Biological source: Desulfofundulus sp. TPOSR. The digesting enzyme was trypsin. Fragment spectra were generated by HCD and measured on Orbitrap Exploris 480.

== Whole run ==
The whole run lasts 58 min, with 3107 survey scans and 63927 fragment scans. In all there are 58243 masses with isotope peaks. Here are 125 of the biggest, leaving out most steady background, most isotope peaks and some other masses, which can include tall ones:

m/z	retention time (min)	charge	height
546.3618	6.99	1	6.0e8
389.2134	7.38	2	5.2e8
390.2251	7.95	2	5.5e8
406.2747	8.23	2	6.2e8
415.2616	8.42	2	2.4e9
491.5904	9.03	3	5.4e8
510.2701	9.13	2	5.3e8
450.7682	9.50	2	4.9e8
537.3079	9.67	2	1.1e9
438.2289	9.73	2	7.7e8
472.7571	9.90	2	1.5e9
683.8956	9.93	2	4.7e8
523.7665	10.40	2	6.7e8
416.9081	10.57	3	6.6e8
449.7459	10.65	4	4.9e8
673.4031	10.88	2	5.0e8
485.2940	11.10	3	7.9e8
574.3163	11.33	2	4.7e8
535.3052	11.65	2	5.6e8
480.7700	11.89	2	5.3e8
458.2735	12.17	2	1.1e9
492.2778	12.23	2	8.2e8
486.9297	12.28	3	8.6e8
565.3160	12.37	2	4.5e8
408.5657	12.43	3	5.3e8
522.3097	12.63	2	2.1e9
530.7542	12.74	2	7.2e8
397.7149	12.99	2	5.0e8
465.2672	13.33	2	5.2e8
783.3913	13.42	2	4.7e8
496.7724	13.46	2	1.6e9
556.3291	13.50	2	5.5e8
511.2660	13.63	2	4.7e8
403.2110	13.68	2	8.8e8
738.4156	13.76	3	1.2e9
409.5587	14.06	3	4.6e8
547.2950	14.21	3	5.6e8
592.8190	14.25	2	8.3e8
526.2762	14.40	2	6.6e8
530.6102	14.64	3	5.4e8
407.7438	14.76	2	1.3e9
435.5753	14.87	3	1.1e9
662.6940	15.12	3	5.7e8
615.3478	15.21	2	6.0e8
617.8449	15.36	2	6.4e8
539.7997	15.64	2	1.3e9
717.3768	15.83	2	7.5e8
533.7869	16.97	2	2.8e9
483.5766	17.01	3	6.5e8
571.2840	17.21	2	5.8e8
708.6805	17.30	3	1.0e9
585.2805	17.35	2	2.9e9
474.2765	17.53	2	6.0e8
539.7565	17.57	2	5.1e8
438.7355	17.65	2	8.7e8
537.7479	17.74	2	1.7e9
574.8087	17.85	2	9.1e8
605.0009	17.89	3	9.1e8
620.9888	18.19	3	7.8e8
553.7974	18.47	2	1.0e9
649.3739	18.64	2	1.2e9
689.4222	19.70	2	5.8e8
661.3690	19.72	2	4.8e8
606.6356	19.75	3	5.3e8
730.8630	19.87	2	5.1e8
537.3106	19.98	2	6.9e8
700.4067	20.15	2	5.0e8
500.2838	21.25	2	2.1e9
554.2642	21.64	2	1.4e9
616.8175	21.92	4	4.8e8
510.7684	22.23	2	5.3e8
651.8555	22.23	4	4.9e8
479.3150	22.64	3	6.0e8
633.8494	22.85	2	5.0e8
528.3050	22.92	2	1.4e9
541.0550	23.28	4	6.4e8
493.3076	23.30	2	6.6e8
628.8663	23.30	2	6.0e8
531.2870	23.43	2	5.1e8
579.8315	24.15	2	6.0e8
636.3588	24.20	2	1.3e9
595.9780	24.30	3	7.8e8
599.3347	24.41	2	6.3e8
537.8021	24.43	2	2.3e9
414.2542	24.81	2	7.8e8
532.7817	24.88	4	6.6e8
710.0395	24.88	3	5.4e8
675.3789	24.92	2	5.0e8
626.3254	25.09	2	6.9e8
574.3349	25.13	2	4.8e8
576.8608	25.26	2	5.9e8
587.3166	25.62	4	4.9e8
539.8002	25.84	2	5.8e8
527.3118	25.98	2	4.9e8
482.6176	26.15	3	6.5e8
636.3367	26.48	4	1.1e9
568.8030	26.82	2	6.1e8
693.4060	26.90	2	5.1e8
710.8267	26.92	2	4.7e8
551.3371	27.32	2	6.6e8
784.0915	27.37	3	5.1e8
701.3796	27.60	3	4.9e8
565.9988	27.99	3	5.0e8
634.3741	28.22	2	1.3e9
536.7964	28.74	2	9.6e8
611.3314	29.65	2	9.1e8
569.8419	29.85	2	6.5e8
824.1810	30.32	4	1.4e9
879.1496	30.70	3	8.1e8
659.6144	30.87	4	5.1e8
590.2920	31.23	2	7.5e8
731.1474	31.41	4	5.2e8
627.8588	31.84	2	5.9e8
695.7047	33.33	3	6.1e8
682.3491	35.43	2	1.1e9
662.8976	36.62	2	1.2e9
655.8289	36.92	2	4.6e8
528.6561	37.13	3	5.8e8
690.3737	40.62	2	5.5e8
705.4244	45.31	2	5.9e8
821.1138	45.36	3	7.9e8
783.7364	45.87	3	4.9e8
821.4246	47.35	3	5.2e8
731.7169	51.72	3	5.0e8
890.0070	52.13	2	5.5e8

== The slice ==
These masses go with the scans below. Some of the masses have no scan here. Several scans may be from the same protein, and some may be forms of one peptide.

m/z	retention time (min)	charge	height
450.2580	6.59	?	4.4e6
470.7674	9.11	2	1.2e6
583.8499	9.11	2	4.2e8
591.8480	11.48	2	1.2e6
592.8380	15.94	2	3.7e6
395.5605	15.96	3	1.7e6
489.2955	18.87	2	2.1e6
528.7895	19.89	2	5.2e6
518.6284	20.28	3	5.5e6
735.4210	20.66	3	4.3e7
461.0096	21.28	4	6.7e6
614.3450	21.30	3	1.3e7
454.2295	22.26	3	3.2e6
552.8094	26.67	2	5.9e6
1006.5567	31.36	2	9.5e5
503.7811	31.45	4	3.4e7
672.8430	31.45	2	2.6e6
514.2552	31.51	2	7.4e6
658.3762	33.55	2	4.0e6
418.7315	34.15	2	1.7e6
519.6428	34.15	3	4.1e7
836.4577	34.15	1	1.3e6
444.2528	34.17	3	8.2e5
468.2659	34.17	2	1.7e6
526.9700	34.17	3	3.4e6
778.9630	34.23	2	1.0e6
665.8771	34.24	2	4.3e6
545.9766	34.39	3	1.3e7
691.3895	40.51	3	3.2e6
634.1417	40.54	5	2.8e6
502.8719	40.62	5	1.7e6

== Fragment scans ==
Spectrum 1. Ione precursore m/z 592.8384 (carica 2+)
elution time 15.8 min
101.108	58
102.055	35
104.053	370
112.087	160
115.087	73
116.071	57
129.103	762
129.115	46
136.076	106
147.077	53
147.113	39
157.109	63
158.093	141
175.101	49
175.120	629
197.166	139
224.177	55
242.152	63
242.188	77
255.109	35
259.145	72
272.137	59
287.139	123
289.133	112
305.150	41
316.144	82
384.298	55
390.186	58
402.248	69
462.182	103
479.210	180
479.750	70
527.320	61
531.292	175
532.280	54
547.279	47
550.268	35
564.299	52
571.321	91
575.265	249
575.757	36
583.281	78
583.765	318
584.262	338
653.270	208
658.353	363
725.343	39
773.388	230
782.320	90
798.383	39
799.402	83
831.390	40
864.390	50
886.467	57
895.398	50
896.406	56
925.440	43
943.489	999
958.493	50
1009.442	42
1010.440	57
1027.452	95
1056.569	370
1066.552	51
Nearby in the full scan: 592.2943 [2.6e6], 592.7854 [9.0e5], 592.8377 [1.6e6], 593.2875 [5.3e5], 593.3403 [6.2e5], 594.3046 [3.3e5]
Peak annotations: [(101.108, "a1"), (102.055, "E immonium"), (112.087, "R-NH3 immonium"), (129.115, "R immonium"), (157.109, "y1-H2O"), (158.093, "y1-NH3"), (175.120, "y1"), (224.177, "b2-H2O"), (242.188, "b2"), (527.320, "b5"), (571.321, "y5"), (658.353, "y6"), (773.388, "y7"), (886.467, "y8"), (943.489, "y9"), (1056.569, "y10")]
Call: KIGLDSPEAVR
Posterior probability: 0.99
Other candidates: n/a
From: Acetyltransferase (SAMN02745219_01243, A0A1M6ELP2, Desulfofundulus thermosubterraneus)

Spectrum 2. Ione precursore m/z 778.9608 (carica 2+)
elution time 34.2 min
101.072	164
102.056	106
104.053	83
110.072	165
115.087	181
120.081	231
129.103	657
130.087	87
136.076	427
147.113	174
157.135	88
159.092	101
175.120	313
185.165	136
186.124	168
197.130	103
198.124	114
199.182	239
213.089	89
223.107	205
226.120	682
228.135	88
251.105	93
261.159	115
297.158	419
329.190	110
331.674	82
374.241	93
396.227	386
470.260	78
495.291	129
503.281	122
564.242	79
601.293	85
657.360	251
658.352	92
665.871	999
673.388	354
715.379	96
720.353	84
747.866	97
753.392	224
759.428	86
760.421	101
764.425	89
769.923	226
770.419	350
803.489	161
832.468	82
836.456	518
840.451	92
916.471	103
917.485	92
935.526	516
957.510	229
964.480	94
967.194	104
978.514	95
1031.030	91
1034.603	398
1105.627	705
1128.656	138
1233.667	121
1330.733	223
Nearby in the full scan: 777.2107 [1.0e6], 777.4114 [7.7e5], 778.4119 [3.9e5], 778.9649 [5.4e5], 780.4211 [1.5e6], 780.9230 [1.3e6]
Peak annotations: [(101.072, "Q immonium"), (102.056, "E immonium"), (129.103, "y1-H2O"), (130.087, "y1-NH3"), (136.076, "Y immonium"), (147.113, "y1"), (199.182, "a2"), (297.158, "int PQA"), (374.241, "y3"), (396.227, "int PQAV"), (470.260, "int IEVQ"), (495.291, "int PQAVV"), (503.281, "y4"), (657.360, "y12-NH3²⁺"), (665.871, "y12²⁺"), (673.388, "y6"), (836.456, "y7"), (935.526, "y8"), (1034.603, "y9"), (1105.627, "y10"), (1233.667, "y11"), (1330.733, "y12")]
Call: LLPQAVVYGIEVQK
Posterior probability: 0.99
Other candidates: n/a
From: Acetyltransferase (SAMN02745219_01243, A0A1M6ELP2, Desulfofundulus thermosubterraneus)

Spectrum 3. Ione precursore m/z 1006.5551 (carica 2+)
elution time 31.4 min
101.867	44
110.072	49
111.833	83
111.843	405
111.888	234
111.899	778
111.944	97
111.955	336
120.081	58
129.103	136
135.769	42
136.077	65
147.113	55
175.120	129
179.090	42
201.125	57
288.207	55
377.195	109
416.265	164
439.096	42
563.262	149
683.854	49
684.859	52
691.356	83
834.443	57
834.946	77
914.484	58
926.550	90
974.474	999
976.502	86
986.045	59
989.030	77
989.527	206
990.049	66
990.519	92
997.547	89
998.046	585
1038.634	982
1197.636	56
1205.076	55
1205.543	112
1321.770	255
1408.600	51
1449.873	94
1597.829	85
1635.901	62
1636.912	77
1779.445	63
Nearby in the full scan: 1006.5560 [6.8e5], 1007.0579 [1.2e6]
Peak annotations: [(136.077, "Y immonium"), (175.120, "y1"), (377.195, "b3"), (416.265, "y4"), (563.262, "b5"), (684.859, "b13²⁺"), (691.356, "b6"), (834.443, "b16²⁺"), (834.946, "b16²⁺ M+1"), (974.474, "b9"), (997.547, "parent-H2O²⁺"), (998.046, "parent-NH3²⁺"), (1038.634, "y10"), (1321.770, "y13"), (1449.873, "y14"), (1635.901, "y16"), (1636.912, "y16 M+1")]
Call: GYRGEKPADLPALVEAIGR
Posterior probability: 0.90
Other candidates: n/a
From: Acetyltransferase (SAMN02745219_01243, A0A1M6ELP2, Desulfofundulus thermosubterraneus)

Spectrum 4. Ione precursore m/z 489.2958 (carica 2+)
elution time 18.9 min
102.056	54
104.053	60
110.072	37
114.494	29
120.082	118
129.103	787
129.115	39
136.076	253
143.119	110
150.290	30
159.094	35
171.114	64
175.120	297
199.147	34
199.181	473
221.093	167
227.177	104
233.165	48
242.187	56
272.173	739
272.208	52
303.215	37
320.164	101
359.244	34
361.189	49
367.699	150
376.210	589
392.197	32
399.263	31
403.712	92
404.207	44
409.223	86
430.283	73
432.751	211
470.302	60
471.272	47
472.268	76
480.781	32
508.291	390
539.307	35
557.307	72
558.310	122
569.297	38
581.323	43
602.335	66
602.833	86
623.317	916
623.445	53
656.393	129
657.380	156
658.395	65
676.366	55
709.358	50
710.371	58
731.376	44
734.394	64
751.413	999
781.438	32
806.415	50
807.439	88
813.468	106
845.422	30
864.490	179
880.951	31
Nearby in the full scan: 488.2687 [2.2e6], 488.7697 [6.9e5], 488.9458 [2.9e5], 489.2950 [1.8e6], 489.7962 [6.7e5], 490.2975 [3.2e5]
Peak annotations: [(120.082, "F immonium"), (129.115, "R immonium"), (175.120, "y1"), (199.181, "a2"), (227.177, "b2"), (242.187, "int LK"), (367.699, "y6-NH3²⁺"), (376.210, "y6²⁺"), (392.197, "y3-NH3"), (409.223, "y3"), (432.751, "y7²⁺"), (470.302, "b4"), (480.781, "parent-NH3²⁺"), (508.291, "y4"), (623.317, "y5"), (656.393, "b6"), (734.394, "y6-NH3"), (751.413, "y6"), (864.490, "y7")]
Call: LLKDVSFR
Posterior probability: 0.98
Other candidates: n/a
From: Acetyltransferase (SAMN02745219_01243, A0A1M6ELP2, Desulfofundulus thermosubterraneus)

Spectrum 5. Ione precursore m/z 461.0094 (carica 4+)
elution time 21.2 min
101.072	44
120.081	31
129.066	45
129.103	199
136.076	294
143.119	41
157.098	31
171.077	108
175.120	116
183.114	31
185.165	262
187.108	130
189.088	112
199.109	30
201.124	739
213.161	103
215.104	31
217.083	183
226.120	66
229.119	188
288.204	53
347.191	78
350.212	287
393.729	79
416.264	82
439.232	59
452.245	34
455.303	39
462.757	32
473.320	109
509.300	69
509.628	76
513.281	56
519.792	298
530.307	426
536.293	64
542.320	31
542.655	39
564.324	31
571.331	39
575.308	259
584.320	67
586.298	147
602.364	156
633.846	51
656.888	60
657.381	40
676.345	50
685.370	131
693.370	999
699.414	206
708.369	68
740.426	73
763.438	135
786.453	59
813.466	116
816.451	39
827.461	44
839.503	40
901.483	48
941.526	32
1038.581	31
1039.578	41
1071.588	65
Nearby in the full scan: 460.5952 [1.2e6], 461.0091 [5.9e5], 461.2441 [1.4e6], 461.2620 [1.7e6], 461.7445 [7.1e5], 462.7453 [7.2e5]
Peak annotations: [(129.103, "y1-H2O"), (189.088, "a2"), (217.083, "b2"), (350.212, "y6²⁺"), (393.729, "y7²⁺"), (473.320, "y4"), (509.300, "y15³⁺"), (536.293, "y10²⁺"), (542.320, "y16³⁺"), (542.655, "y16³⁺ M+1"), (584.320, "y11-NH3²⁺"), (602.364, "y5"), (656.888, "y12²⁺"), (676.345, "b14-NH3²⁺"), (699.414, "y6"), (763.438, "y15²⁺"), (786.453, "y7"), (827.461, "b9"), (901.483, "y8"), (1071.588, "y10")]
Call: TDVGGVKIGLDSPEAVRK
Posterior probability: 0.99
Other candidates: n/a
From: Acetyltransferase (SAMN02745219_01243, A0A1M6ELP2, Desulfofundulus thermosubterraneus)

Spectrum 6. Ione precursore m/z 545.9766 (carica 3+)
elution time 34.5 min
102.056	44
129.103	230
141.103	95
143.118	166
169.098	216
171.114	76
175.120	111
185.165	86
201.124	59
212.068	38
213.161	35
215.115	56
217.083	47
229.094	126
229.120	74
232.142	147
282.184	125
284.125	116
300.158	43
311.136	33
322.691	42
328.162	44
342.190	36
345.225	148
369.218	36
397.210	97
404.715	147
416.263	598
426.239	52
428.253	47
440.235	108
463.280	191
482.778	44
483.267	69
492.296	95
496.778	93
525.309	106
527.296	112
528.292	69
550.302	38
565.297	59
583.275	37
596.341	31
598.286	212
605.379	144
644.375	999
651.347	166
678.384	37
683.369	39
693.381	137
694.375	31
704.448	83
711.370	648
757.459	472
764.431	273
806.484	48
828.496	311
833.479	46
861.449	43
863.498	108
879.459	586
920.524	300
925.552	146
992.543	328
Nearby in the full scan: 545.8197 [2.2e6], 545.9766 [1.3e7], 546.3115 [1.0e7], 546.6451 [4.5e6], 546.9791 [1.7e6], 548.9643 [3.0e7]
Compared with scan 3, the neutral mass is about 376.19 Da lighter. Recurring here: that scan's y1 and y4. Moved by the same mass, divided by the ion's charge: scan 3's b9 to 598.286 (b6 here), b13²⁺ to 496.778 (b10²⁺ here).
Peak annotations: [(102.056, "E immonium"), (141.103, "int PA-CO"), (143.118, "int IG-CO"), (169.098, "int PA"), (171.114, "int IG"), (175.120, "y1"), (185.165, "int LV-CO"), (201.124, "int DL-CO"), (213.161, "int LV"), (215.115, "y2-NH3"), (229.120, "int DL"), (232.142, "y2"), (282.184, "int LPA"), (284.125, "int PAD"), (300.158, "int ADL"), (322.691, "y6²⁺"), (345.225, "y3"), (397.210, "int PADL"), (404.715, "b8²⁺"), (416.263, "y4"), (426.239, "int EKPA"), (440.235, "b9²⁺"), (463.280, "y9²⁺"), (496.778, "b10²⁺"), (527.296, "y5-H2O"), (565.297, "int PADLPA"), (598.286, "b6"), (644.375, "y6"), (694.375, "b14-NH3²⁺"), (711.370, "b7"), (757.459, "y7"), (828.496, "y8"), (861.449, "b9-H2O"), (879.459, "b9"), (925.552, "y9"), (992.543, "b10")]
Call: GEKPADLPALVEAIGR
Posterior probability: 0.99
Other candidates: n/a
From: Acetyltransferase (SAMN02745219_01243, A0A1M6ELP2, Desulfofundulus thermosubterraneus)
Looks chimeric with: NNVLTDFIR, charge 2, m/z 546.30; its peaks: b2 229.094, b3 328.162, y4 550.302, y5 651.347, y6 764.431, y7 863.498

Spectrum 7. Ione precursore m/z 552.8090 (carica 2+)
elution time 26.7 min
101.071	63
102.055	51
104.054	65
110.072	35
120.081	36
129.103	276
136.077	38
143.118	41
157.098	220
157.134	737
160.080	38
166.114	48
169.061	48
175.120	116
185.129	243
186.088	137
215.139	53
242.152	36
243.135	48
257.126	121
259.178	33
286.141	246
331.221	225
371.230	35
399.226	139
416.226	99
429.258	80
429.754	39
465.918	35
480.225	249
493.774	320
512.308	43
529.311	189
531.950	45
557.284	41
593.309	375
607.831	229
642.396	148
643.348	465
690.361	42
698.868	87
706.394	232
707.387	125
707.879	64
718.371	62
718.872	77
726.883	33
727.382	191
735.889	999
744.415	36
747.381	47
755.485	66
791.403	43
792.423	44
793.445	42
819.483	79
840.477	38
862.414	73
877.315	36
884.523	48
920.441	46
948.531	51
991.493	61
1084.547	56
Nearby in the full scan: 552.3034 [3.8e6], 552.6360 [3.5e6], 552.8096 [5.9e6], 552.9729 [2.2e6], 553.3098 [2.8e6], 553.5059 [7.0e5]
Peak annotations: [(102.055, "E immonium"), (104.054, "M immonium"), (129.103, "a2"), (157.098, "b2"), (175.120, "y1"), (286.141, "b3"), (371.230, "a4"), (399.226, "b4"), (416.226, "y4-CH4SO"), (480.225, "y4"), (512.308, "b5"), (529.311, "y5-CH4SO"), (593.309, "y5"), (642.396, "y6-CH4SO"), (706.394, "y6"), (755.485, "y7-CH4SO"), (819.483, "y7"), (884.523, "y8-CH4SO")]
Call: GVELIIGM(+15.99)TR
Posterior probability: 0.99
Other candidates: n/a
From: Acetyltransferase (SAMN02745219_01243, A0A1M6ELP2, Desulfofundulus thermosubterraneus)
Looks chimeric with: GAIDGWVETR, charge 2, m/z 552.28; its peaks: b3 242.152, y5 690.361, y6 747.381, y7 862.414

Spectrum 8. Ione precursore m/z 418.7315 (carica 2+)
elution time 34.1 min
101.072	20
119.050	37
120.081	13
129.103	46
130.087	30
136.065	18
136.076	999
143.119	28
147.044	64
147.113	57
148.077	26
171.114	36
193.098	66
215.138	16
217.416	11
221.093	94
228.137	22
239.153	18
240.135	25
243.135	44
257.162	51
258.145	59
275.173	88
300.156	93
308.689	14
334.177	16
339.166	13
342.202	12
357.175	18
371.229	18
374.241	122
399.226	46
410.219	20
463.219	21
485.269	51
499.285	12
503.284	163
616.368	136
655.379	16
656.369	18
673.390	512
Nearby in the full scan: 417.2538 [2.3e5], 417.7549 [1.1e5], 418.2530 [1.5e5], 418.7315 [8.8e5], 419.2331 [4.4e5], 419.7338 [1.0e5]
Compared with scan 2, this peptide measures about 720.46 Da lighter. Recurring here: scan 2's y1, y3, y4 and y6.
Peak annotations: [(101.072, "Q immonium"), (129.103, "y1-H2O"), (130.087, "y1-NH3"), (136.076, "Y immonium"), (143.119, "int GI-CO"), (147.113, "y1"), (171.114, "int GI"), (193.098, "a2"), (215.138, "int IE-CO"), (221.093, "b2"), (228.137, "int VQ"), (243.135, "int IE"), (257.162, "y2-H2O"), (258.145, "y2-NH3"), (275.173, "y2"), (300.156, "int GIE"), (308.689, "y5²⁺"), (334.177, "b3"), (339.166, "int EVQ-H2O"), (342.202, "int IEV"), (357.175, "int EVQ"), (374.241, "y3"), (399.226, "int GIEV"), (410.219, "parent-NH3²⁺"), (463.219, "b4"), (485.269, "y4-H2O"), (503.284, "y4"), (616.368, "y5"), (655.379, "y6-H2O"), (656.369, "y6-NH3"), (673.390, "y6")]
Call: YGIEVQK
Posterior probability: 0.99
Other candidates: n/a
From: Acetyltransferase (SAMN02745219_01243, A0A1M6ELP2, Desulfofundulus thermosubterraneus)

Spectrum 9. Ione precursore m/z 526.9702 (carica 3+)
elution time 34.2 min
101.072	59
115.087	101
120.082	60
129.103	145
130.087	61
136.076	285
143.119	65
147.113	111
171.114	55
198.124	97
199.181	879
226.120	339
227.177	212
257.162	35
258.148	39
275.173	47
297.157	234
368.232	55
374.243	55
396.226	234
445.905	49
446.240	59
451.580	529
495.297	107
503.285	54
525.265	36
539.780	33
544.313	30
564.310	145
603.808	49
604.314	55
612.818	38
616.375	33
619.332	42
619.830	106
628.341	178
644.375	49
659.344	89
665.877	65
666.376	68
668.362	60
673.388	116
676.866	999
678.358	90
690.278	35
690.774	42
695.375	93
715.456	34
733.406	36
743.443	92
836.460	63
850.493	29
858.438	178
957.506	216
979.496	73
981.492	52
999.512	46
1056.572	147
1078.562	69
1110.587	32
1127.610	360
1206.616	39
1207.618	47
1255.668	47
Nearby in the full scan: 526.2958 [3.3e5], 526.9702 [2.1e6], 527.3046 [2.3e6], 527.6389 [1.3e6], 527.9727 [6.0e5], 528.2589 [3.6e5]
Peak annotations: nothing assigned
Call: unidentified

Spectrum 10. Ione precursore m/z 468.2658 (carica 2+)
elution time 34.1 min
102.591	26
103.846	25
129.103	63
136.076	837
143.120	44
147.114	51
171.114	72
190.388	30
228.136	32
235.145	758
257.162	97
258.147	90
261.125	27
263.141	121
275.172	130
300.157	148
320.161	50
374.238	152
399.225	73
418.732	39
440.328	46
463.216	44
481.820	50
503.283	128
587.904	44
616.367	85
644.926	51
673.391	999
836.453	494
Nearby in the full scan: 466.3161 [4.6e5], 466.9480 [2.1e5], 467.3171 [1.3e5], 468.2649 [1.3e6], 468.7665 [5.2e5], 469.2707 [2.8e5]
Compared with scan 8, the neutral mass is about 99.07 Da heavier. The two peak together, so the shorter may have broken off the longer in the ion source. The peaks in common include scan 8's y1, y2, y3, y4, y5 and y6. Shifted by that mass: scan 8's b2 to 320.161 (b3 here).
Peak annotations: [(129.103, "y1-H2O"), (136.076, "Y immonium"), (143.120, "int GI-CO"), (147.114, "y1"), (171.114, "int GI"), (228.136, "int VQ"), (235.145, "a2"), (257.162, "y2-H2O"), (258.147, "y2-NH3"), (263.141, "b2"), (275.172, "y2"), (300.157, "int GIE"), (320.161, "b3"), (374.238, "y3"), (399.225, "int GIEV"), (418.732, "y7²⁺"), (503.283, "y4"), (616.367, "y5"), (673.391, "y6"), (836.453, "y7")]
Call: VYGIEVQK
Posterior probability: 0.99
Other candidates: n/a
From: Acetyltransferase (SAMN02745219_01243, A0A1M6ELP2, Desulfofundulus thermosubterraneus)

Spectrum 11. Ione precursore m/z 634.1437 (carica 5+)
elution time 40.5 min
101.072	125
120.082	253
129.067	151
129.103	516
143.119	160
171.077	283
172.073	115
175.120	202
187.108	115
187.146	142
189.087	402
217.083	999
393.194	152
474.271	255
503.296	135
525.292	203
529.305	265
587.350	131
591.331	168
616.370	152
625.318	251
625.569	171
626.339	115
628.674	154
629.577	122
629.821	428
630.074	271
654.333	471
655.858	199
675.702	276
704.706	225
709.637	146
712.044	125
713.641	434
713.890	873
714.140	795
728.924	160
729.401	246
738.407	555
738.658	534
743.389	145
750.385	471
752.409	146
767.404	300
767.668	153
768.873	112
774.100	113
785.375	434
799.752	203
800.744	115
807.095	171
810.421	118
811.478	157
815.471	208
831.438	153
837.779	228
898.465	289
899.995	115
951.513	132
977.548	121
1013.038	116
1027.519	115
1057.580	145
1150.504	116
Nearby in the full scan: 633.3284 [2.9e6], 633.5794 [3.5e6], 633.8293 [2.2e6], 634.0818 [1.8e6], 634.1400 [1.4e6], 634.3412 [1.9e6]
Peak annotations: [(120.082, "F immonium"), (175.120, "y1"), (189.087, "a2"), (217.083, "b2"), (393.194, "y6²⁺"), (525.292, "y4"), (654.333, "y5"), (675.702, "y17³⁺"), (704.706, "y18³⁺"), (785.375, "y6"), (799.752, "y21³⁺"), (898.465, "y7"), (899.995, "y15²⁺"), (1013.038, "y17²⁺"), (1027.519, "y8")]
Call: TDVGGVKIGLDSPEAVRKGFIEIMENVHR
Posterior probability: 0.90
Other candidates: n/a
From: Acetyltransferase (SAMN02745219_01243, A0A1M6ELP2, Desulfofundulus thermosubterraneus)

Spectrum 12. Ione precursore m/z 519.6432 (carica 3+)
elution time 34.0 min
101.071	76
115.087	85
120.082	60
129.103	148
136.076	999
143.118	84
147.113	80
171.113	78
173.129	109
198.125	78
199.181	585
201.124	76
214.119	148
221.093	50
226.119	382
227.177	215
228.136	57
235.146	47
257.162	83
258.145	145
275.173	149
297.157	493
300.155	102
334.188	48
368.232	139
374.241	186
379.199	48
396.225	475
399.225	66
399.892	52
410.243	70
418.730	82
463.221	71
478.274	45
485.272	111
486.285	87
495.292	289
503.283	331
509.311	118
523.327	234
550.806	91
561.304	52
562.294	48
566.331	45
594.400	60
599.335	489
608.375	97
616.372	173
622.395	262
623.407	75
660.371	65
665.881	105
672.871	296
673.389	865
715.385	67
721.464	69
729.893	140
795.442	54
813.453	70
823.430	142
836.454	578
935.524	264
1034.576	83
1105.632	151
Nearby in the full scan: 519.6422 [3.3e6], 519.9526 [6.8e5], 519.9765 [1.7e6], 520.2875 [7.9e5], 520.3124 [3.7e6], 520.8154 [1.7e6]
Same neutral mass as scan 2, in a different charge state and at about the same time. Shared peaks include scan 2's y1, y3, y4, y6, y7, y8, y10 and y12²⁺.
Peak annotations: [(101.071, "Q immonium"), (129.103, "y1-H2O"), (136.076, "Y immonium"), (143.118, "int AV-CO"), (147.113, "y1"), (171.113, "int AV"), (198.125, "int PQ-CO"), (199.181, "a2"), (221.093, "int YG"), (226.119, "int PQ"), (227.177, "b2"), (228.136, "int VQ"), (257.162, "y2-H2O"), (258.145, "y2-NH3"), (275.173, "y2"), (297.157, "int PQA"), (300.155, "int GIE"), (374.241, "y3"), (396.225, "int PQAV"), (399.225, "int GIEV"), (410.243, "int LPQA"), (418.730, "y7²⁺"), (463.221, "int YGIE"), (485.272, "y4-H2O"), (495.292, "int PQAVV"), (503.283, "y4"), (523.327, "b5"), (594.400, "a6"), (616.372, "y5"), (622.395, "b6"), (665.881, "y12²⁺"), (673.389, "y6"), (721.464, "b7"), (836.454, "y7"), (935.524, "y8"), (1105.632, "y10")]
Call: LLPQAVVYGIEVQK
Posterior probability: 0.99
Other candidates: n/a
From: Acetyltransferase (SAMN02745219_01243, A0A1M6ELP2, Desulfofundulus thermosubterraneus)

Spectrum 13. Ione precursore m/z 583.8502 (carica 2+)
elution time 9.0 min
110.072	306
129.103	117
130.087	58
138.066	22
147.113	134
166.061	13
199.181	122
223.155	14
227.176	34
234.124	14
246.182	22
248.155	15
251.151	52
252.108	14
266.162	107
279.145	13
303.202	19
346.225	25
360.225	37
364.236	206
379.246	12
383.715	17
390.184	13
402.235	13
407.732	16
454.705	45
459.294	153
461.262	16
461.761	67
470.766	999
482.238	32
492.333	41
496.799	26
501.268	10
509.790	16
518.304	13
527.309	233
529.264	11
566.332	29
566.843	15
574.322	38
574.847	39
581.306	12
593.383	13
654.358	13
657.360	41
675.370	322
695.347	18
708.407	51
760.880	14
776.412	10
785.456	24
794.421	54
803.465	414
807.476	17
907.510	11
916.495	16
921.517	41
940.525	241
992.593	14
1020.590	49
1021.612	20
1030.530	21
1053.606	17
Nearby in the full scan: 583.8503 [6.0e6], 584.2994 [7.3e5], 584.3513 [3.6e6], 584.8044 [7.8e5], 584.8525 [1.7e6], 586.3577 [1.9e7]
Peak annotations: [(110.072, "H immonium"), (129.103, "y1-H2O"), (130.087, "y1-NH3"), (147.113, "y1"), (199.181, "a2"), (223.155, "int LH-CO"), (227.176, "b2"), (246.182, "y2"), (251.151, "int LH"), (266.162, "int HK"), (303.202, "y3"), (346.225, "b3-H2O"), (360.225, "y4"), (364.236, "b3"), (379.246, "int LHK"), (402.235, "y8²⁺"), (459.294, "y5"), (461.262, "b9²⁺"), (461.761, "y9-H2O²⁺"), (470.766, "y9²⁺"), (482.238, "int HKTD"), (492.333, "b4"), (518.304, "y10-H2O²⁺"), (527.309, "y10²⁺"), (574.322, "y6"), (574.847, "parent-H2O²⁺"), (593.383, "b5"), (657.360, "y7-H2O"), (675.370, "y7"), (708.407, "b6"), (785.456, "y8-H2O"), (803.465, "y8"), (807.476, "b7"), (921.517, "b9"), (940.525, "y9"), (992.593, "a10"), (1020.590, "b10"), (1053.606, "y10")]
Call: ILHKTDVGGVK
Posterior probability: 0.99
Other candidates: n/a
From: Acetyltransferase (SAMN02745219_01243, A0A1M6ELP2, Desulfofundulus thermosubterraneus)

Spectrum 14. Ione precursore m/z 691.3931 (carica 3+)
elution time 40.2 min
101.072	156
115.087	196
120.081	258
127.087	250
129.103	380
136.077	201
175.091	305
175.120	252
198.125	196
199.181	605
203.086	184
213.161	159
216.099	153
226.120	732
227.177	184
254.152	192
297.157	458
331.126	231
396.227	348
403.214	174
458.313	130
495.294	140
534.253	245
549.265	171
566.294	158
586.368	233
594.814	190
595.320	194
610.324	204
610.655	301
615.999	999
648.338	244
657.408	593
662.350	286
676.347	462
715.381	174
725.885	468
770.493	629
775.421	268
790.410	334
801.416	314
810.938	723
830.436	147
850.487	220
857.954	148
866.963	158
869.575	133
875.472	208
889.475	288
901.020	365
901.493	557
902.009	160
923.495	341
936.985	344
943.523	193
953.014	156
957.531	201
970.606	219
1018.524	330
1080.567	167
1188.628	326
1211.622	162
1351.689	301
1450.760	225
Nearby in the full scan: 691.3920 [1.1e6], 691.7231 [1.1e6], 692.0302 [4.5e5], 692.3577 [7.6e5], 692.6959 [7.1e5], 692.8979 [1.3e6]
Peak annotations: [(136.077, "Y immonium"), (199.181, "a2"), (227.177, "b2"), (594.814, "y10²⁺"), (595.320, "y10²⁺ M+1"), (615.999, "y16³⁺"), (648.338, "y5"), (676.347, "y11²⁺"), (725.885, "y12²⁺"), (775.421, "y13²⁺"), (810.938, "y14²⁺"), (875.472, "y7"), (923.495, "y16²⁺"), (1018.524, "y8"), (1188.628, "y10"), (1351.689, "y11"), (1450.760, "y12")]
Call: LLPQAVVYGIE(+14.02)VQK(+14.02)MMPK
Posterior probability: 0.35
Other candidates: n/a
From: Acetyltransferase (SAMN02745219_01243, A0A1M6ELP2, Desulfofundulus thermosubterraneus), if the peptide is right

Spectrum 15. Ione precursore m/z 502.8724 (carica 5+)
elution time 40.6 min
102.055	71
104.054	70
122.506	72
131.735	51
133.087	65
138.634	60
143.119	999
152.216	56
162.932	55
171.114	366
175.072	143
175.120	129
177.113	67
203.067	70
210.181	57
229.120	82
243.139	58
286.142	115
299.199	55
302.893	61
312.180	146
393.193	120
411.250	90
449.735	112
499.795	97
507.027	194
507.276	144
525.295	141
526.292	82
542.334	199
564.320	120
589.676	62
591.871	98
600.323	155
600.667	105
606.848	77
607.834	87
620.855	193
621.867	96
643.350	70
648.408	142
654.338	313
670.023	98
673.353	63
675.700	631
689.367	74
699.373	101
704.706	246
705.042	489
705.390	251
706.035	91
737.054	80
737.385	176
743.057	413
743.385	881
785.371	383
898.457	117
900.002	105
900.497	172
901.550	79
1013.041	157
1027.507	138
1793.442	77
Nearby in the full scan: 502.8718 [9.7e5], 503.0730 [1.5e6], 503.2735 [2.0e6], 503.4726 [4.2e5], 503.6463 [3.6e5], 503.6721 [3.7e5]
Relative to scan 11, this peptide measures about 656.36 Da lighter. Shared peaks include scan 11's y6, y6²⁺, y7, y8, y15²⁺, y17²⁺, y17³⁺ and y18³⁺.
Peak annotations: [(102.055, "E immonium"), (104.054, "M immonium"), (143.119, "a2"), (171.114, "b2"), (175.072, "int DS-CO"), (175.120, "y1"), (203.067, "int DS"), (229.120, "int LD"), (286.142, "int GLD"), (312.180, "y2"), (393.193, "y6²⁺"), (411.250, "y3"), (449.735, "y7²⁺"), (525.295, "y4"), (643.350, "y16³⁺"), (654.338, "y5"), (675.700, "y17³⁺"), (704.706, "y18³⁺"), (705.042, "y18³⁺ M+1"), (743.057, "y19³⁺"), (743.385, "y19³⁺ M+1"), (785.371, "y6"), (898.457, "y7"), (900.002, "y15²⁺"), (900.497, "y15²⁺ M+1"), (1013.041, "y17²⁺"), (1027.507, "y8")]
Call: IGLDSPEAVRKGFIEIMENVHR
Posterior probability: 0.99
Other candidates: n/a
From: Acetyltransferase (SAMN02745219_01243, A0A1M6ELP2, Desulfofundulus thermosubterraneus)

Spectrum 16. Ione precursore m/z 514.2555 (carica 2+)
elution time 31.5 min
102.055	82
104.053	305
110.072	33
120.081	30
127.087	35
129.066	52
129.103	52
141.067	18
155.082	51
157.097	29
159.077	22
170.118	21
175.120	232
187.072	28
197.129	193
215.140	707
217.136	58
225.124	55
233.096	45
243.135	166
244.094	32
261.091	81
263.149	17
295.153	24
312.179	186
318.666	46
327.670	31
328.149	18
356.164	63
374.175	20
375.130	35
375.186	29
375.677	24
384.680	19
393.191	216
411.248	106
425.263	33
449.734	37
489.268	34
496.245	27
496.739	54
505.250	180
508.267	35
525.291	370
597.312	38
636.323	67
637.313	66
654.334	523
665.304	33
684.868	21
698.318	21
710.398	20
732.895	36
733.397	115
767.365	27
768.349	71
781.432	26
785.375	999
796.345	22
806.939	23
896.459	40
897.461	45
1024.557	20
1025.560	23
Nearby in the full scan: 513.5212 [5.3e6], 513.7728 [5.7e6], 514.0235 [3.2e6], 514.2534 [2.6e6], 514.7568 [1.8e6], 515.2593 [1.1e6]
Against scan 15, the neutral mass is about 1482.83 Da lighter. The peaks in common include that scan's y1, y2, y3, y4, y5, y6, y6²⁺ and y7²⁺.
Peak annotations: [(102.055, "a1"), (104.053, "M immonium"), (110.072, "H immonium"), (175.120, "y1"), (215.140, "a2"), (225.124, "b2-H2O"), (233.096, "int ME-CO"), (243.135, "b2"), (244.094, "int EN"), (261.091, "int ME"), (263.149, "y4²⁺"), (295.153, "y2-NH3"), (312.179, "y2"), (318.666, "y5-H2O²⁺"), (327.670, "y5²⁺"), (356.164, "b3-H2O"), (374.175, "b3"), (384.680, "y6-NH3²⁺"), (393.191, "y6²⁺"), (411.248, "y3"), (449.734, "y7²⁺"), (505.250, "parent-H2O²⁺"), (508.267, "y4-NH3"), (525.291, "y4"), (636.323, "y5-H2O"), (637.313, "y5-NH3"), (654.334, "y5"), (698.318, "b6-H2O"), (767.365, "y6-H2O"), (768.349, "y6-NH3"), (785.375, "y6")]
Call: EIMENVHR
Posterior probability: 0.99
Other candidates: n/a
From: Acetyltransferase (SAMN02745219_01243, A0A1M6ELP2, Desulfofundulus thermosubterraneus)

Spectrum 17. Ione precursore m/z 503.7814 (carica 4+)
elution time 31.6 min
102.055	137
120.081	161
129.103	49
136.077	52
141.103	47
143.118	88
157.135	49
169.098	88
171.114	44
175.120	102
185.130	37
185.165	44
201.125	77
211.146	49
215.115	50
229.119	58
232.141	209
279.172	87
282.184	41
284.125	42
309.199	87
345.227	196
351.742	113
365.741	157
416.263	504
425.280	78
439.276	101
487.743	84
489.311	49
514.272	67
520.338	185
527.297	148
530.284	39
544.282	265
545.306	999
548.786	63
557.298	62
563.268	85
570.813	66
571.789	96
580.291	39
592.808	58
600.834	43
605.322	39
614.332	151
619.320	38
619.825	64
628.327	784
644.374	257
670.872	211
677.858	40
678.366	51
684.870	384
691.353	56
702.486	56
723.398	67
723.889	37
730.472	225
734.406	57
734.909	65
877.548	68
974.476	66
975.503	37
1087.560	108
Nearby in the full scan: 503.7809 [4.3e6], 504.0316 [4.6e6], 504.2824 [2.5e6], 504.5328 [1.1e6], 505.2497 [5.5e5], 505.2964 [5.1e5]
The same neutral mass as scan 3, at another charge and at about the same time. Recurring here: that scan's b6, b9, b13²⁺, y1 and y4.
Peak annotations: [(102.055, "E immonium"), (136.077, "Y immonium"), (141.103, "int PA-CO"), (143.118, "int IG-CO"), (157.135, "int AL-CO"), (169.098, "int PA"), (171.114, "int IG"), (175.120, "y1"), (185.130, "int AL"), (201.125, "int DL-CO"), (211.146, "int LP"), (215.115, "y2-NH3"), (229.119, "int DL"), (232.141, "y2"), (282.184, "int LPA"), (284.125, "int PAD"), (345.227, "y3"), (416.263, "y4"), (487.743, "b9²⁺"), (527.297, "y5-H2O"), (544.282, "b10²⁺"), (545.306, "y5"), (592.808, "b11²⁺"), (619.320, "b12-H2O²⁺"), (628.327, "b12²⁺"), (644.374, "y6"), (684.870, "b13²⁺"), (691.353, "b6"), (734.406, "b14²⁺"), (734.909, "b14²⁺ M+1"), (974.476, "b9"), (1087.560, "b10")]
Call: GYRGEKPADLPALVEAIGR
Posterior probability: 0.99
Other candidates: n/a
From: Acetyltransferase (SAMN02745219_01243, A0A1M6ELP2, Desulfofundulus thermosubterraneus)

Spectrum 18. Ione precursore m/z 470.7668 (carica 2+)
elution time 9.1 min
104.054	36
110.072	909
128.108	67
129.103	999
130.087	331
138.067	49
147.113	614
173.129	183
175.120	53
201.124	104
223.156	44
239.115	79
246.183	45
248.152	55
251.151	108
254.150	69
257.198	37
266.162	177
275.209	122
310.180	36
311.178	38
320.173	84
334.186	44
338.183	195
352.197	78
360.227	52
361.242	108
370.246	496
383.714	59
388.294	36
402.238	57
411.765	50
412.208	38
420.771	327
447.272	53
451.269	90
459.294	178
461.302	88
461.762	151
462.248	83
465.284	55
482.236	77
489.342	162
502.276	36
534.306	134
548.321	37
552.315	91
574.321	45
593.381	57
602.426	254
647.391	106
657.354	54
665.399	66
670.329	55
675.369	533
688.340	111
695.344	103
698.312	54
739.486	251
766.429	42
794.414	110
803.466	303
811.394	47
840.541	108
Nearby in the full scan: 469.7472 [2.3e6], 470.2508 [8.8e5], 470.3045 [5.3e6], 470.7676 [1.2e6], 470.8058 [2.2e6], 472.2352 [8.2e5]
Against scan 13, the neutral mass is about 226.17 Da lighter. The two peak together, so the shorter may have broken off the longer in the ion source. The peaks in common include that scan's y1, y2, y4, y5, y6, y7, y8 and y8²⁺. Moved by the same mass: that scan's b4 to 266.162 (b2 here), b6 to 482.236 (b4 here), b9 to 695.344 (b7 here), b10 to 794.414 (b8 here).
Peak annotations: [(110.072, "H immonium"), (129.103, "y1-H2O"), (130.087, "y1-NH3"), (147.113, "y1"), (246.183, "y2"), (248.152, "b2-H2O"), (266.162, "b2"), (338.183, "y7²⁺"), (360.227, "y4"), (402.238, "y8²⁺"), (459.294, "y5"), (461.762, "parent-H2O²⁺"), (462.248, "parent-NH3²⁺"), (482.236, "b4"), (574.321, "y6"), (657.354, "y7-H2O"), (675.369, "y7"), (695.344, "b7"), (794.414, "b8"), (803.466, "y8")]
Call: HKTDVGGVK
Posterior probability: 0.99
Other candidates: n/a
From: Acetyltransferase (SAMN02745219_01243, A0A1M6ELP2, Desulfofundulus thermosubterraneus)

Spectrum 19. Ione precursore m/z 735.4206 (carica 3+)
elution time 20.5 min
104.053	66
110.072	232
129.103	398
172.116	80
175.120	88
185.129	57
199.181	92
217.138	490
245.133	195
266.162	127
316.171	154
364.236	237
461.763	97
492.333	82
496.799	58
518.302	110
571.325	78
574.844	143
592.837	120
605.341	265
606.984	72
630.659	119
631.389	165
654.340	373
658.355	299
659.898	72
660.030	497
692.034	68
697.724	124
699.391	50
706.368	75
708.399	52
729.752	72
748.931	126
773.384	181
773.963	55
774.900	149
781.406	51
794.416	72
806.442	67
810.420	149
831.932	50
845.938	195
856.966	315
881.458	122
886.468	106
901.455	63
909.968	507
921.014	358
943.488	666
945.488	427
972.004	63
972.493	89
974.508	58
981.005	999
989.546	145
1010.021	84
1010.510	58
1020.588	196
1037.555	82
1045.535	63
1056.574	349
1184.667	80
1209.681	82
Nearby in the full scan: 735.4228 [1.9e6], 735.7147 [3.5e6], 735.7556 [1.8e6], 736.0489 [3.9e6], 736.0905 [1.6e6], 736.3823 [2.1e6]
Compared with scan 1, this peptide measures about 1019.58 Da heavier. Shared peaks include that scan's y1, y5, y6, y7, y8, y9 and y10.
Peak annotations: [(110.072, "H immonium"), (175.120, "y1"), (199.181, "a2"), (266.162, "int HK"), (364.236, "b3"), (492.333, "b4"), (571.325, "y5"), (574.844, "b11²⁺"), (592.837, "y11²⁺"), (631.389, "b12²⁺"), (658.355, "y6"), (659.898, "b13²⁺"), (660.030, "y19³⁺"), (697.724, "y20³⁺"), (699.391, "y14²⁺"), (729.752, "parent-NH3³⁺"), (748.931, "y15²⁺"), (773.384, "y7"), (806.442, "y16²⁺"), (856.966, "y17²⁺"), (886.468, "y8"), (921.014, "y18²⁺"), (943.488, "y9"), (989.546, "y19²⁺"), (1020.588, "b10"), (1056.574, "y10"), (1184.667, "y11")]
Call: ILHKTDVGGVKIGLDSPEAVR
Posterior probability: 0.99
Other candidates: n/a
From: Acetyltransferase (SAMN02745219_01243, A0A1M6ELP2, Desulfofundulus thermosubterraneus)

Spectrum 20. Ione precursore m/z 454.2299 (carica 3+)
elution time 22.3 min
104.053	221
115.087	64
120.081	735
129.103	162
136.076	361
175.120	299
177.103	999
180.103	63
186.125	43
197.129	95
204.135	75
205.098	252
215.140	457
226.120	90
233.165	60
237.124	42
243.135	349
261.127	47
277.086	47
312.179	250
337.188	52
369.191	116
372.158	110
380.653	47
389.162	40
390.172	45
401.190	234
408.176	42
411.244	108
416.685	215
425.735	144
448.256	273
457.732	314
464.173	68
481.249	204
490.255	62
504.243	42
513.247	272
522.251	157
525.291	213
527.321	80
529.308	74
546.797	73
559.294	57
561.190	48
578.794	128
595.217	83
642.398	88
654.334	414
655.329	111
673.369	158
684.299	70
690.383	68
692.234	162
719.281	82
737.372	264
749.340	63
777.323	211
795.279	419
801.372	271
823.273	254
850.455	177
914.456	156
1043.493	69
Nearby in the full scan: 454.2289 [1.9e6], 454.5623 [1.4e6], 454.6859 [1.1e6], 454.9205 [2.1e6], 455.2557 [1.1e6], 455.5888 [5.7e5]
Relative to scan 16, this peptide measures about 333.17 Da heavier. Shared peaks include scan 16's y1, y2, y3, y4 and y5.
Peak annotations: [(104.053, "M immonium"), (120.081, "F immonium"), (175.120, "y1"), (177.103, "a2"), (205.098, "b2"), (215.140, "int IE-CO"), (243.135, "int IE"), (261.127, "int IM(+15.99)"), (277.086, "int M(+15.99)E"), (312.179, "y2"), (369.191, "y6-CH4SO²⁺"), (372.158, "int EIM(+15.99)-H2O"), (390.172, "int EIM(+15.99)"), (401.190, "y6²⁺"), (411.244, "y3"), (425.735, "y7-CH4SO²⁺"), (457.732, "y7²⁺"), (490.255, "y8-CH4SO²⁺"), (513.247, "y8-H2O²⁺"), (522.251, "y8²⁺"), (525.291, "y4"), (546.797, "y9-CH4SO²⁺"), (578.794, "y9²⁺"), (654.334, "y5"), (737.372, "y6-CH4SO"), (801.372, "y6"), (850.455, "y7-CH4SO"), (914.456, "y7"), (1043.493, "y8")]
Call: GFIEIM(+15.99)ENVHR
Posterior probability: 0.99
Other candidates: n/a
From: Acetyltransferase (SAMN02745219_01243, A0A1M6ELP2, Desulfofundulus thermosubterraneus)
Looks chimeric with: GKEVLYPQPFGK, charge 3, m/z 454.92; its peaks: b2 186.125, y2 204.135, y4 448.256, b5 527.321, y6 673.369, b6 690.383

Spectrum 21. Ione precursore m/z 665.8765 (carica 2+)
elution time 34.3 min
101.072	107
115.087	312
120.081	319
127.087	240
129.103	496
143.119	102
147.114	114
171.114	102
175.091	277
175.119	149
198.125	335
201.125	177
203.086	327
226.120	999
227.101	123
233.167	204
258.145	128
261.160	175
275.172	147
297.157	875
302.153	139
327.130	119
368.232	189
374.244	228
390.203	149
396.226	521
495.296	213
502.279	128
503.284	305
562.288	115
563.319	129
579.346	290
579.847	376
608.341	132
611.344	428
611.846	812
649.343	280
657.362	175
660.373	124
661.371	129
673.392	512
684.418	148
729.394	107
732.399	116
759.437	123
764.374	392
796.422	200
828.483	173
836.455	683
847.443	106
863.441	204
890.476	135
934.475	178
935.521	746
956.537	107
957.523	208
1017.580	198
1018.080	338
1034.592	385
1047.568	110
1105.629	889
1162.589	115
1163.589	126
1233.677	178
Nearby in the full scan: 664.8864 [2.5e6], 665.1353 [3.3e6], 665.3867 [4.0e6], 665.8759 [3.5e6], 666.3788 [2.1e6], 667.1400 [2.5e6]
Relative to scan 2, the neutral mass is about 226.17 Da lighter. Recurring here: that scan's y1, y3, y4, y6, y7, y8, y9 and y10.
Peak annotations: [(101.072, "Q immonium"), (129.103, "y1-H2O"), (143.119, "int AV-CO"), (147.114, "y1"), (171.114, "int AV"), (198.125, "a2"), (226.120, "b2"), (258.145, "y2-NH3"), (275.172, "y2"), (297.157, "b3"), (368.232, "a4"), (374.244, "y3"), (396.226, "b4"), (495.296, "b5"), (503.284, "y4"), (608.341, "y11-H2O²⁺"), (657.362, "parent-NH3²⁺"), (673.392, "y6"), (836.455, "y7"), (935.521, "y8"), (1034.592, "y9"), (1105.629, "y10")]
Call: PQAVVYGIEVQK
Posterior probability: 0.99
Other candidates: n/a
From: Acetyltransferase (SAMN02745219_01243, A0A1M6ELP2, Desulfofundulus thermosubterraneus)

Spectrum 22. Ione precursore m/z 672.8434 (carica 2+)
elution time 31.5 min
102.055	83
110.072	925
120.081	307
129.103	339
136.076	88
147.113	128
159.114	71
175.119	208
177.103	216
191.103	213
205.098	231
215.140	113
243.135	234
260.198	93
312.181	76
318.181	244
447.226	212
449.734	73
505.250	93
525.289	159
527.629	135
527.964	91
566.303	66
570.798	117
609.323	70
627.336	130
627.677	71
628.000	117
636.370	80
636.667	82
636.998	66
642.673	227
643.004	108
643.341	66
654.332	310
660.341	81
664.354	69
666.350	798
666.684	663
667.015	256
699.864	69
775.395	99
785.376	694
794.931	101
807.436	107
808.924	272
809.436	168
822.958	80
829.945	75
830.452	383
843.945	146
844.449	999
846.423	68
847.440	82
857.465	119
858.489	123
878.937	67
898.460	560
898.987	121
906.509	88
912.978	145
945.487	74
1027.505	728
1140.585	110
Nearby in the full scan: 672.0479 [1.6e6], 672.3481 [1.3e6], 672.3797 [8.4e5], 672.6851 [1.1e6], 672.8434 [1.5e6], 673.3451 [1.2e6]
Relative to scan 20, this peptide measures about 16.00 Da lighter. Recurring here: scan 20's b2, y1, y2, y4 and y5. Shifted by that mass, divided by the ion's charge: that scan's y6 to 785.376, y7 to 898.460, y7²⁺ to 449.734, y8 to 1027.505, y9²⁺ to 570.798.
Peak annotations: [(102.055, "E immonium"), (110.072, "H immonium"), (120.081, "F immonium"), (175.119, "y1"), (177.103, "a2"), (205.098, "b2"), (312.181, "y2"), (318.181, "b3"), (447.226, "b4"), (449.734, "y7²⁺"), (505.250, "y8-H2O²⁺"), (525.289, "y4"), (570.798, "y9²⁺"), (654.332, "y5"), (785.376, "y6"), (898.460, "y7"), (1027.505, "y8"), (1140.585, "y9")]
Call: GFIEIMENVHR
Posterior probability: 0.99
Other candidates: n/a
From: Acetyltransferase (SAMN02745219_01243, A0A1M6ELP2, Desulfofundulus thermosubterraneus)

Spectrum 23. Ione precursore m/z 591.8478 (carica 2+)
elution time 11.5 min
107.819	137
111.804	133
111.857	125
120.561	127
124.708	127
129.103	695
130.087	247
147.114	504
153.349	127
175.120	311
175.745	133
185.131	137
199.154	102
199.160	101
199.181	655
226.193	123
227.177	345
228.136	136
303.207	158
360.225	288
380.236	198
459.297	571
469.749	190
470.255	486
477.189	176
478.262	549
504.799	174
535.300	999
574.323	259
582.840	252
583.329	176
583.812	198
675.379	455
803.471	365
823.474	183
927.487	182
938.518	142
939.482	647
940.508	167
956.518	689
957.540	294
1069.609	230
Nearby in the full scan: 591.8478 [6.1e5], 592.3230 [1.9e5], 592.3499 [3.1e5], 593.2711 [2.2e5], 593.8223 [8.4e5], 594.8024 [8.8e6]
Relative to scan 13, the neutral mass is about 16.00 Da heavier. Shared peaks include that scan's b2, y1, y3, y4, y5, y6, y7 and y8. Moved by the same mass, divided by the ion's charge: that scan's b3 to 380.236, b7 to 823.474, y9 to 956.518, y10 to 1069.609, y10²⁺ to 535.300.
Peak annotations: [(129.103, "y1-H2O"), (130.087, "y1-NH3"), (147.114, "y1"), (199.181, "a2"), (227.177, "b2"), (303.207, "y3"), (360.225, "y4"), (380.236, "b3"), (459.297, "y5"), (470.255, "y9-NH3²⁺"), (535.300, "y10²⁺"), (574.323, "y6"), (582.840, "parent-H2O²⁺"), (583.329, "parent-NH3²⁺"), (675.379, "y7"), (803.471, "y8"), (823.474, "b7"), (938.518, "y9-H2O"), (939.482, "y9-NH3"), (956.518, "y9"), (1069.609, "y10")]
Call: ILH(+15.99)KTDVGGVK
Posterior probability: 0.90
Other candidates: n/a
From: Acetyltransferase (SAMN02745219_01243, A0A1M6ELP2, Desulfofundulus thermosubterraneus)

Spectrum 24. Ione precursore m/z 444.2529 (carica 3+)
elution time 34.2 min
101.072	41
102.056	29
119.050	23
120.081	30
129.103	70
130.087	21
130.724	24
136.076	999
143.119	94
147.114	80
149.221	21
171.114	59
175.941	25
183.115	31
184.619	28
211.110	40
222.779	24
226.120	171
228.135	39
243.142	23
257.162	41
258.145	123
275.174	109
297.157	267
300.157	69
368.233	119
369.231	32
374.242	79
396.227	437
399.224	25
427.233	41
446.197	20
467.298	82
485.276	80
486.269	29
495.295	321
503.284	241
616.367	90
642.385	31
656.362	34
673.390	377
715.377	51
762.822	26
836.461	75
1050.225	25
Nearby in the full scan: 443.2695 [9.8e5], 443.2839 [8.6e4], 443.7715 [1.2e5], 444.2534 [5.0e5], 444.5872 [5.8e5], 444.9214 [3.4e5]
The same neutral mass as scan 21, at another charge and at about the same time. The peaks in common include that scan's b4, b5, y1, y2, y3, y4, y6 and y7.
Peak annotations: [(101.072, "Q immonium"), (102.056, "E immonium"), (129.103, "y1-H2O"), (130.087, "y1-NH3"), (136.076, "Y immonium"), (143.119, "int AV-CO"), (147.114, "y1"), (171.114, "int AV"), (226.120, "b2"), (228.135, "int VQ"), (243.142, "y4-H2O²⁺"), (257.162, "y2-H2O"), (258.145, "y2-NH3"), (275.174, "y2"), (297.157, "b3"), (300.157, "int GIE"), (368.233, "a4"), (374.242, "y3"), (396.227, "b4"), (399.224, "int GIEV"), (467.298, "a5"), (485.276, "y4-H2O"), (495.295, "b5"), (503.284, "y4"), (616.367, "y5"), (656.362, "y6-NH3"), (673.390, "y6"), (715.377, "b7"), (836.461, "y7")]
Call: PQAVVYGIEVQK
Posterior probability: 0.99
Other candidates: n/a
From: Acetyltransferase (SAMN02745219_01243, A0A1M6ELP2, Desulfofundulus thermosubterraneus)

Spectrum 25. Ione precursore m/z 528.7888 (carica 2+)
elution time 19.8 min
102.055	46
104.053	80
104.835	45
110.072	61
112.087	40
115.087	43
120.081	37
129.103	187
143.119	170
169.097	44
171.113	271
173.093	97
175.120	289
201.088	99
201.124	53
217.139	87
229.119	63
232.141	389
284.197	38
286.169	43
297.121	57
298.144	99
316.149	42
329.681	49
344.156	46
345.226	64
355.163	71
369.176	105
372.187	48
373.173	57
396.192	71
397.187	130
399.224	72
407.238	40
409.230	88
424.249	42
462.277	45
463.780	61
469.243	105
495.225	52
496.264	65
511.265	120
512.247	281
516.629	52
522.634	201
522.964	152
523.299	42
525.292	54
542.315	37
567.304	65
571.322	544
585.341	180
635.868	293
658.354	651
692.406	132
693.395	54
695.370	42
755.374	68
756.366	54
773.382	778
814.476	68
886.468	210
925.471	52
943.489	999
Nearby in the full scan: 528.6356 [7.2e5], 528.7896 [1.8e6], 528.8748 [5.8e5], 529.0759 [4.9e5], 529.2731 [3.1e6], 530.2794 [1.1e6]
Against scan 1, this peptide measures about 128.10 Da lighter. Shared peaks include scan 1's y1, y5, y6, y7, y8 and y9. Moved by the same mass: scan 1's b5 to 399.224 (b4 here).
Peak annotations: [(102.055, "E immonium"), (112.087, "R-NH3 immonium"), (143.119, "a2"), (171.113, "b2"), (173.093, "int EA-CO"), (175.120, "y1"), (201.088, "int EA"), (201.124, "int LD-CO"), (229.119, "int LD"), (284.197, "b3"), (316.149, "int LDS"), (329.681, "y6²⁺"), (345.226, "y3"), (373.173, "int GLDS"), (399.224, "b4"), (571.322, "y5"), (658.354, "y6"), (755.374, "y7-H2O"), (773.382, "y7"), (886.468, "y8"), (925.471, "y9-H2O"), (943.489, "y9")]
Call: IGLDSPEAVR
Posterior probability: 0.99
Other candidates: n/a
From: Acetyltransferase (SAMN02745219_01243, A0A1M6ELP2, Desulfofundulus thermosubterraneus)

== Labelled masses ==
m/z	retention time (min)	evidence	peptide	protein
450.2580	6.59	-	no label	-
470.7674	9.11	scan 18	HKTDVGGVK	Acetyltransferase (A0A1M6ELP2)
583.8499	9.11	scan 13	ILHKTDVGGVK	Acetyltransferase (A0A1M6ELP2)
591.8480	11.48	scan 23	ILH(+15.99)KTDVGGVK	Acetyltransferase (A0A1M6ELP2)
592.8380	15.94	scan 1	KIGLDSPEAVR	Acetyltransferase (A0A1M6ELP2)
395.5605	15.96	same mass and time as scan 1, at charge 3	KIGLDSPEAVR	Acetyltransferase (A0A1M6ELP2)
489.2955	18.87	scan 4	LLKDVSFR	Acetyltransferase (A0A1M6ELP2)
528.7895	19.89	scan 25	IGLDSPEAVR	Acetyltransferase (A0A1M6ELP2)
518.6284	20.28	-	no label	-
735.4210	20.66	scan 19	ILHKTDVGGVKIGLDSPEAVR	Acetyltransferase (A0A1M6ELP2)
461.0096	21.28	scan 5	TDVGGVKIGLDSPEAVRK	Acetyltransferase (A0A1M6ELP2)
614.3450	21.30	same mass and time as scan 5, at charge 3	TDVGGVKIGLDSPEAVRK	Acetyltransferase (A0A1M6ELP2)
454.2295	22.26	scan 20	GFIEIM(+15.99)ENVHR	Acetyltransferase (A0A1M6ELP2)
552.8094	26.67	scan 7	GVELIIGM(+15.99)TR	Acetyltransferase (A0A1M6ELP2)
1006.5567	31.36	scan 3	GYRGEKPADLPALVEAIGR	Acetyltransferase (A0A1M6ELP2)
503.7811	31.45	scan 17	GYRGEKPADLPALVEAIGR	Acetyltransferase (A0A1M6ELP2)
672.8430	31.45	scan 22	GFIEIMENVHR	Acetyltransferase (A0A1M6ELP2)
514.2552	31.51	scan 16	EIMENVHR	Acetyltransferase (A0A1M6ELP2)
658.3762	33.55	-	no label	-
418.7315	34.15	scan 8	YGIEVQK	Acetyltransferase (A0A1M6ELP2)
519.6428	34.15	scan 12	LLPQAVVYGIEVQK	Acetyltransferase (A0A1M6ELP2)
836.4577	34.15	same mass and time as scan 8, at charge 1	YGIEVQK	Acetyltransferase (A0A1M6ELP2)
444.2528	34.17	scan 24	PQAVVYGIEVQK	Acetyltransferase (A0A1M6ELP2)
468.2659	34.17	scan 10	VYGIEVQK	Acetyltransferase (A0A1M6ELP2)
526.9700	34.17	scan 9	no label	-
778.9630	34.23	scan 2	LLPQAVVYGIEVQK	Acetyltransferase (A0A1M6ELP2)
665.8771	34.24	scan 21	PQAVVYGIEVQK	Acetyltransferase (A0A1M6ELP2)
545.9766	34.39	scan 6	GEKPADLPALVEAIGR	Acetyltransferase (A0A1M6ELP2)
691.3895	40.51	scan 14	LLPQAVVYGIE(+14.02)VQK(+14.02)MMPK (only a guess)	Acetyltransferase (A0A1M6ELP2), if the peptide is right
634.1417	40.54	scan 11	TDVGGVKIGLDSPEAVRKGFIEIMENVHR	Acetyltransferase (A0A1M6ELP2)
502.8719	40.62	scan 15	IGLDSPEAVRKGFIEIMENVHR	Acetyltransferase (A0A1M6ELP2)

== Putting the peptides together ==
- Scans 1, 2, 3, 4, 5, 6, 7, 8, 10, 11, 12, 13, 15, 16, 17, 18, 19, 20, 21, 22, 23, 24 and 25: 18 peptides of Acetyltransferase (SAMN02745219_01243, A0A1M6ELP2, Desulfofundulus thermosubterraneus). These scans cover residues 506-552, 557-566, 585-592 and 617-635 of its 671 residues. Scan 14 may belong here too.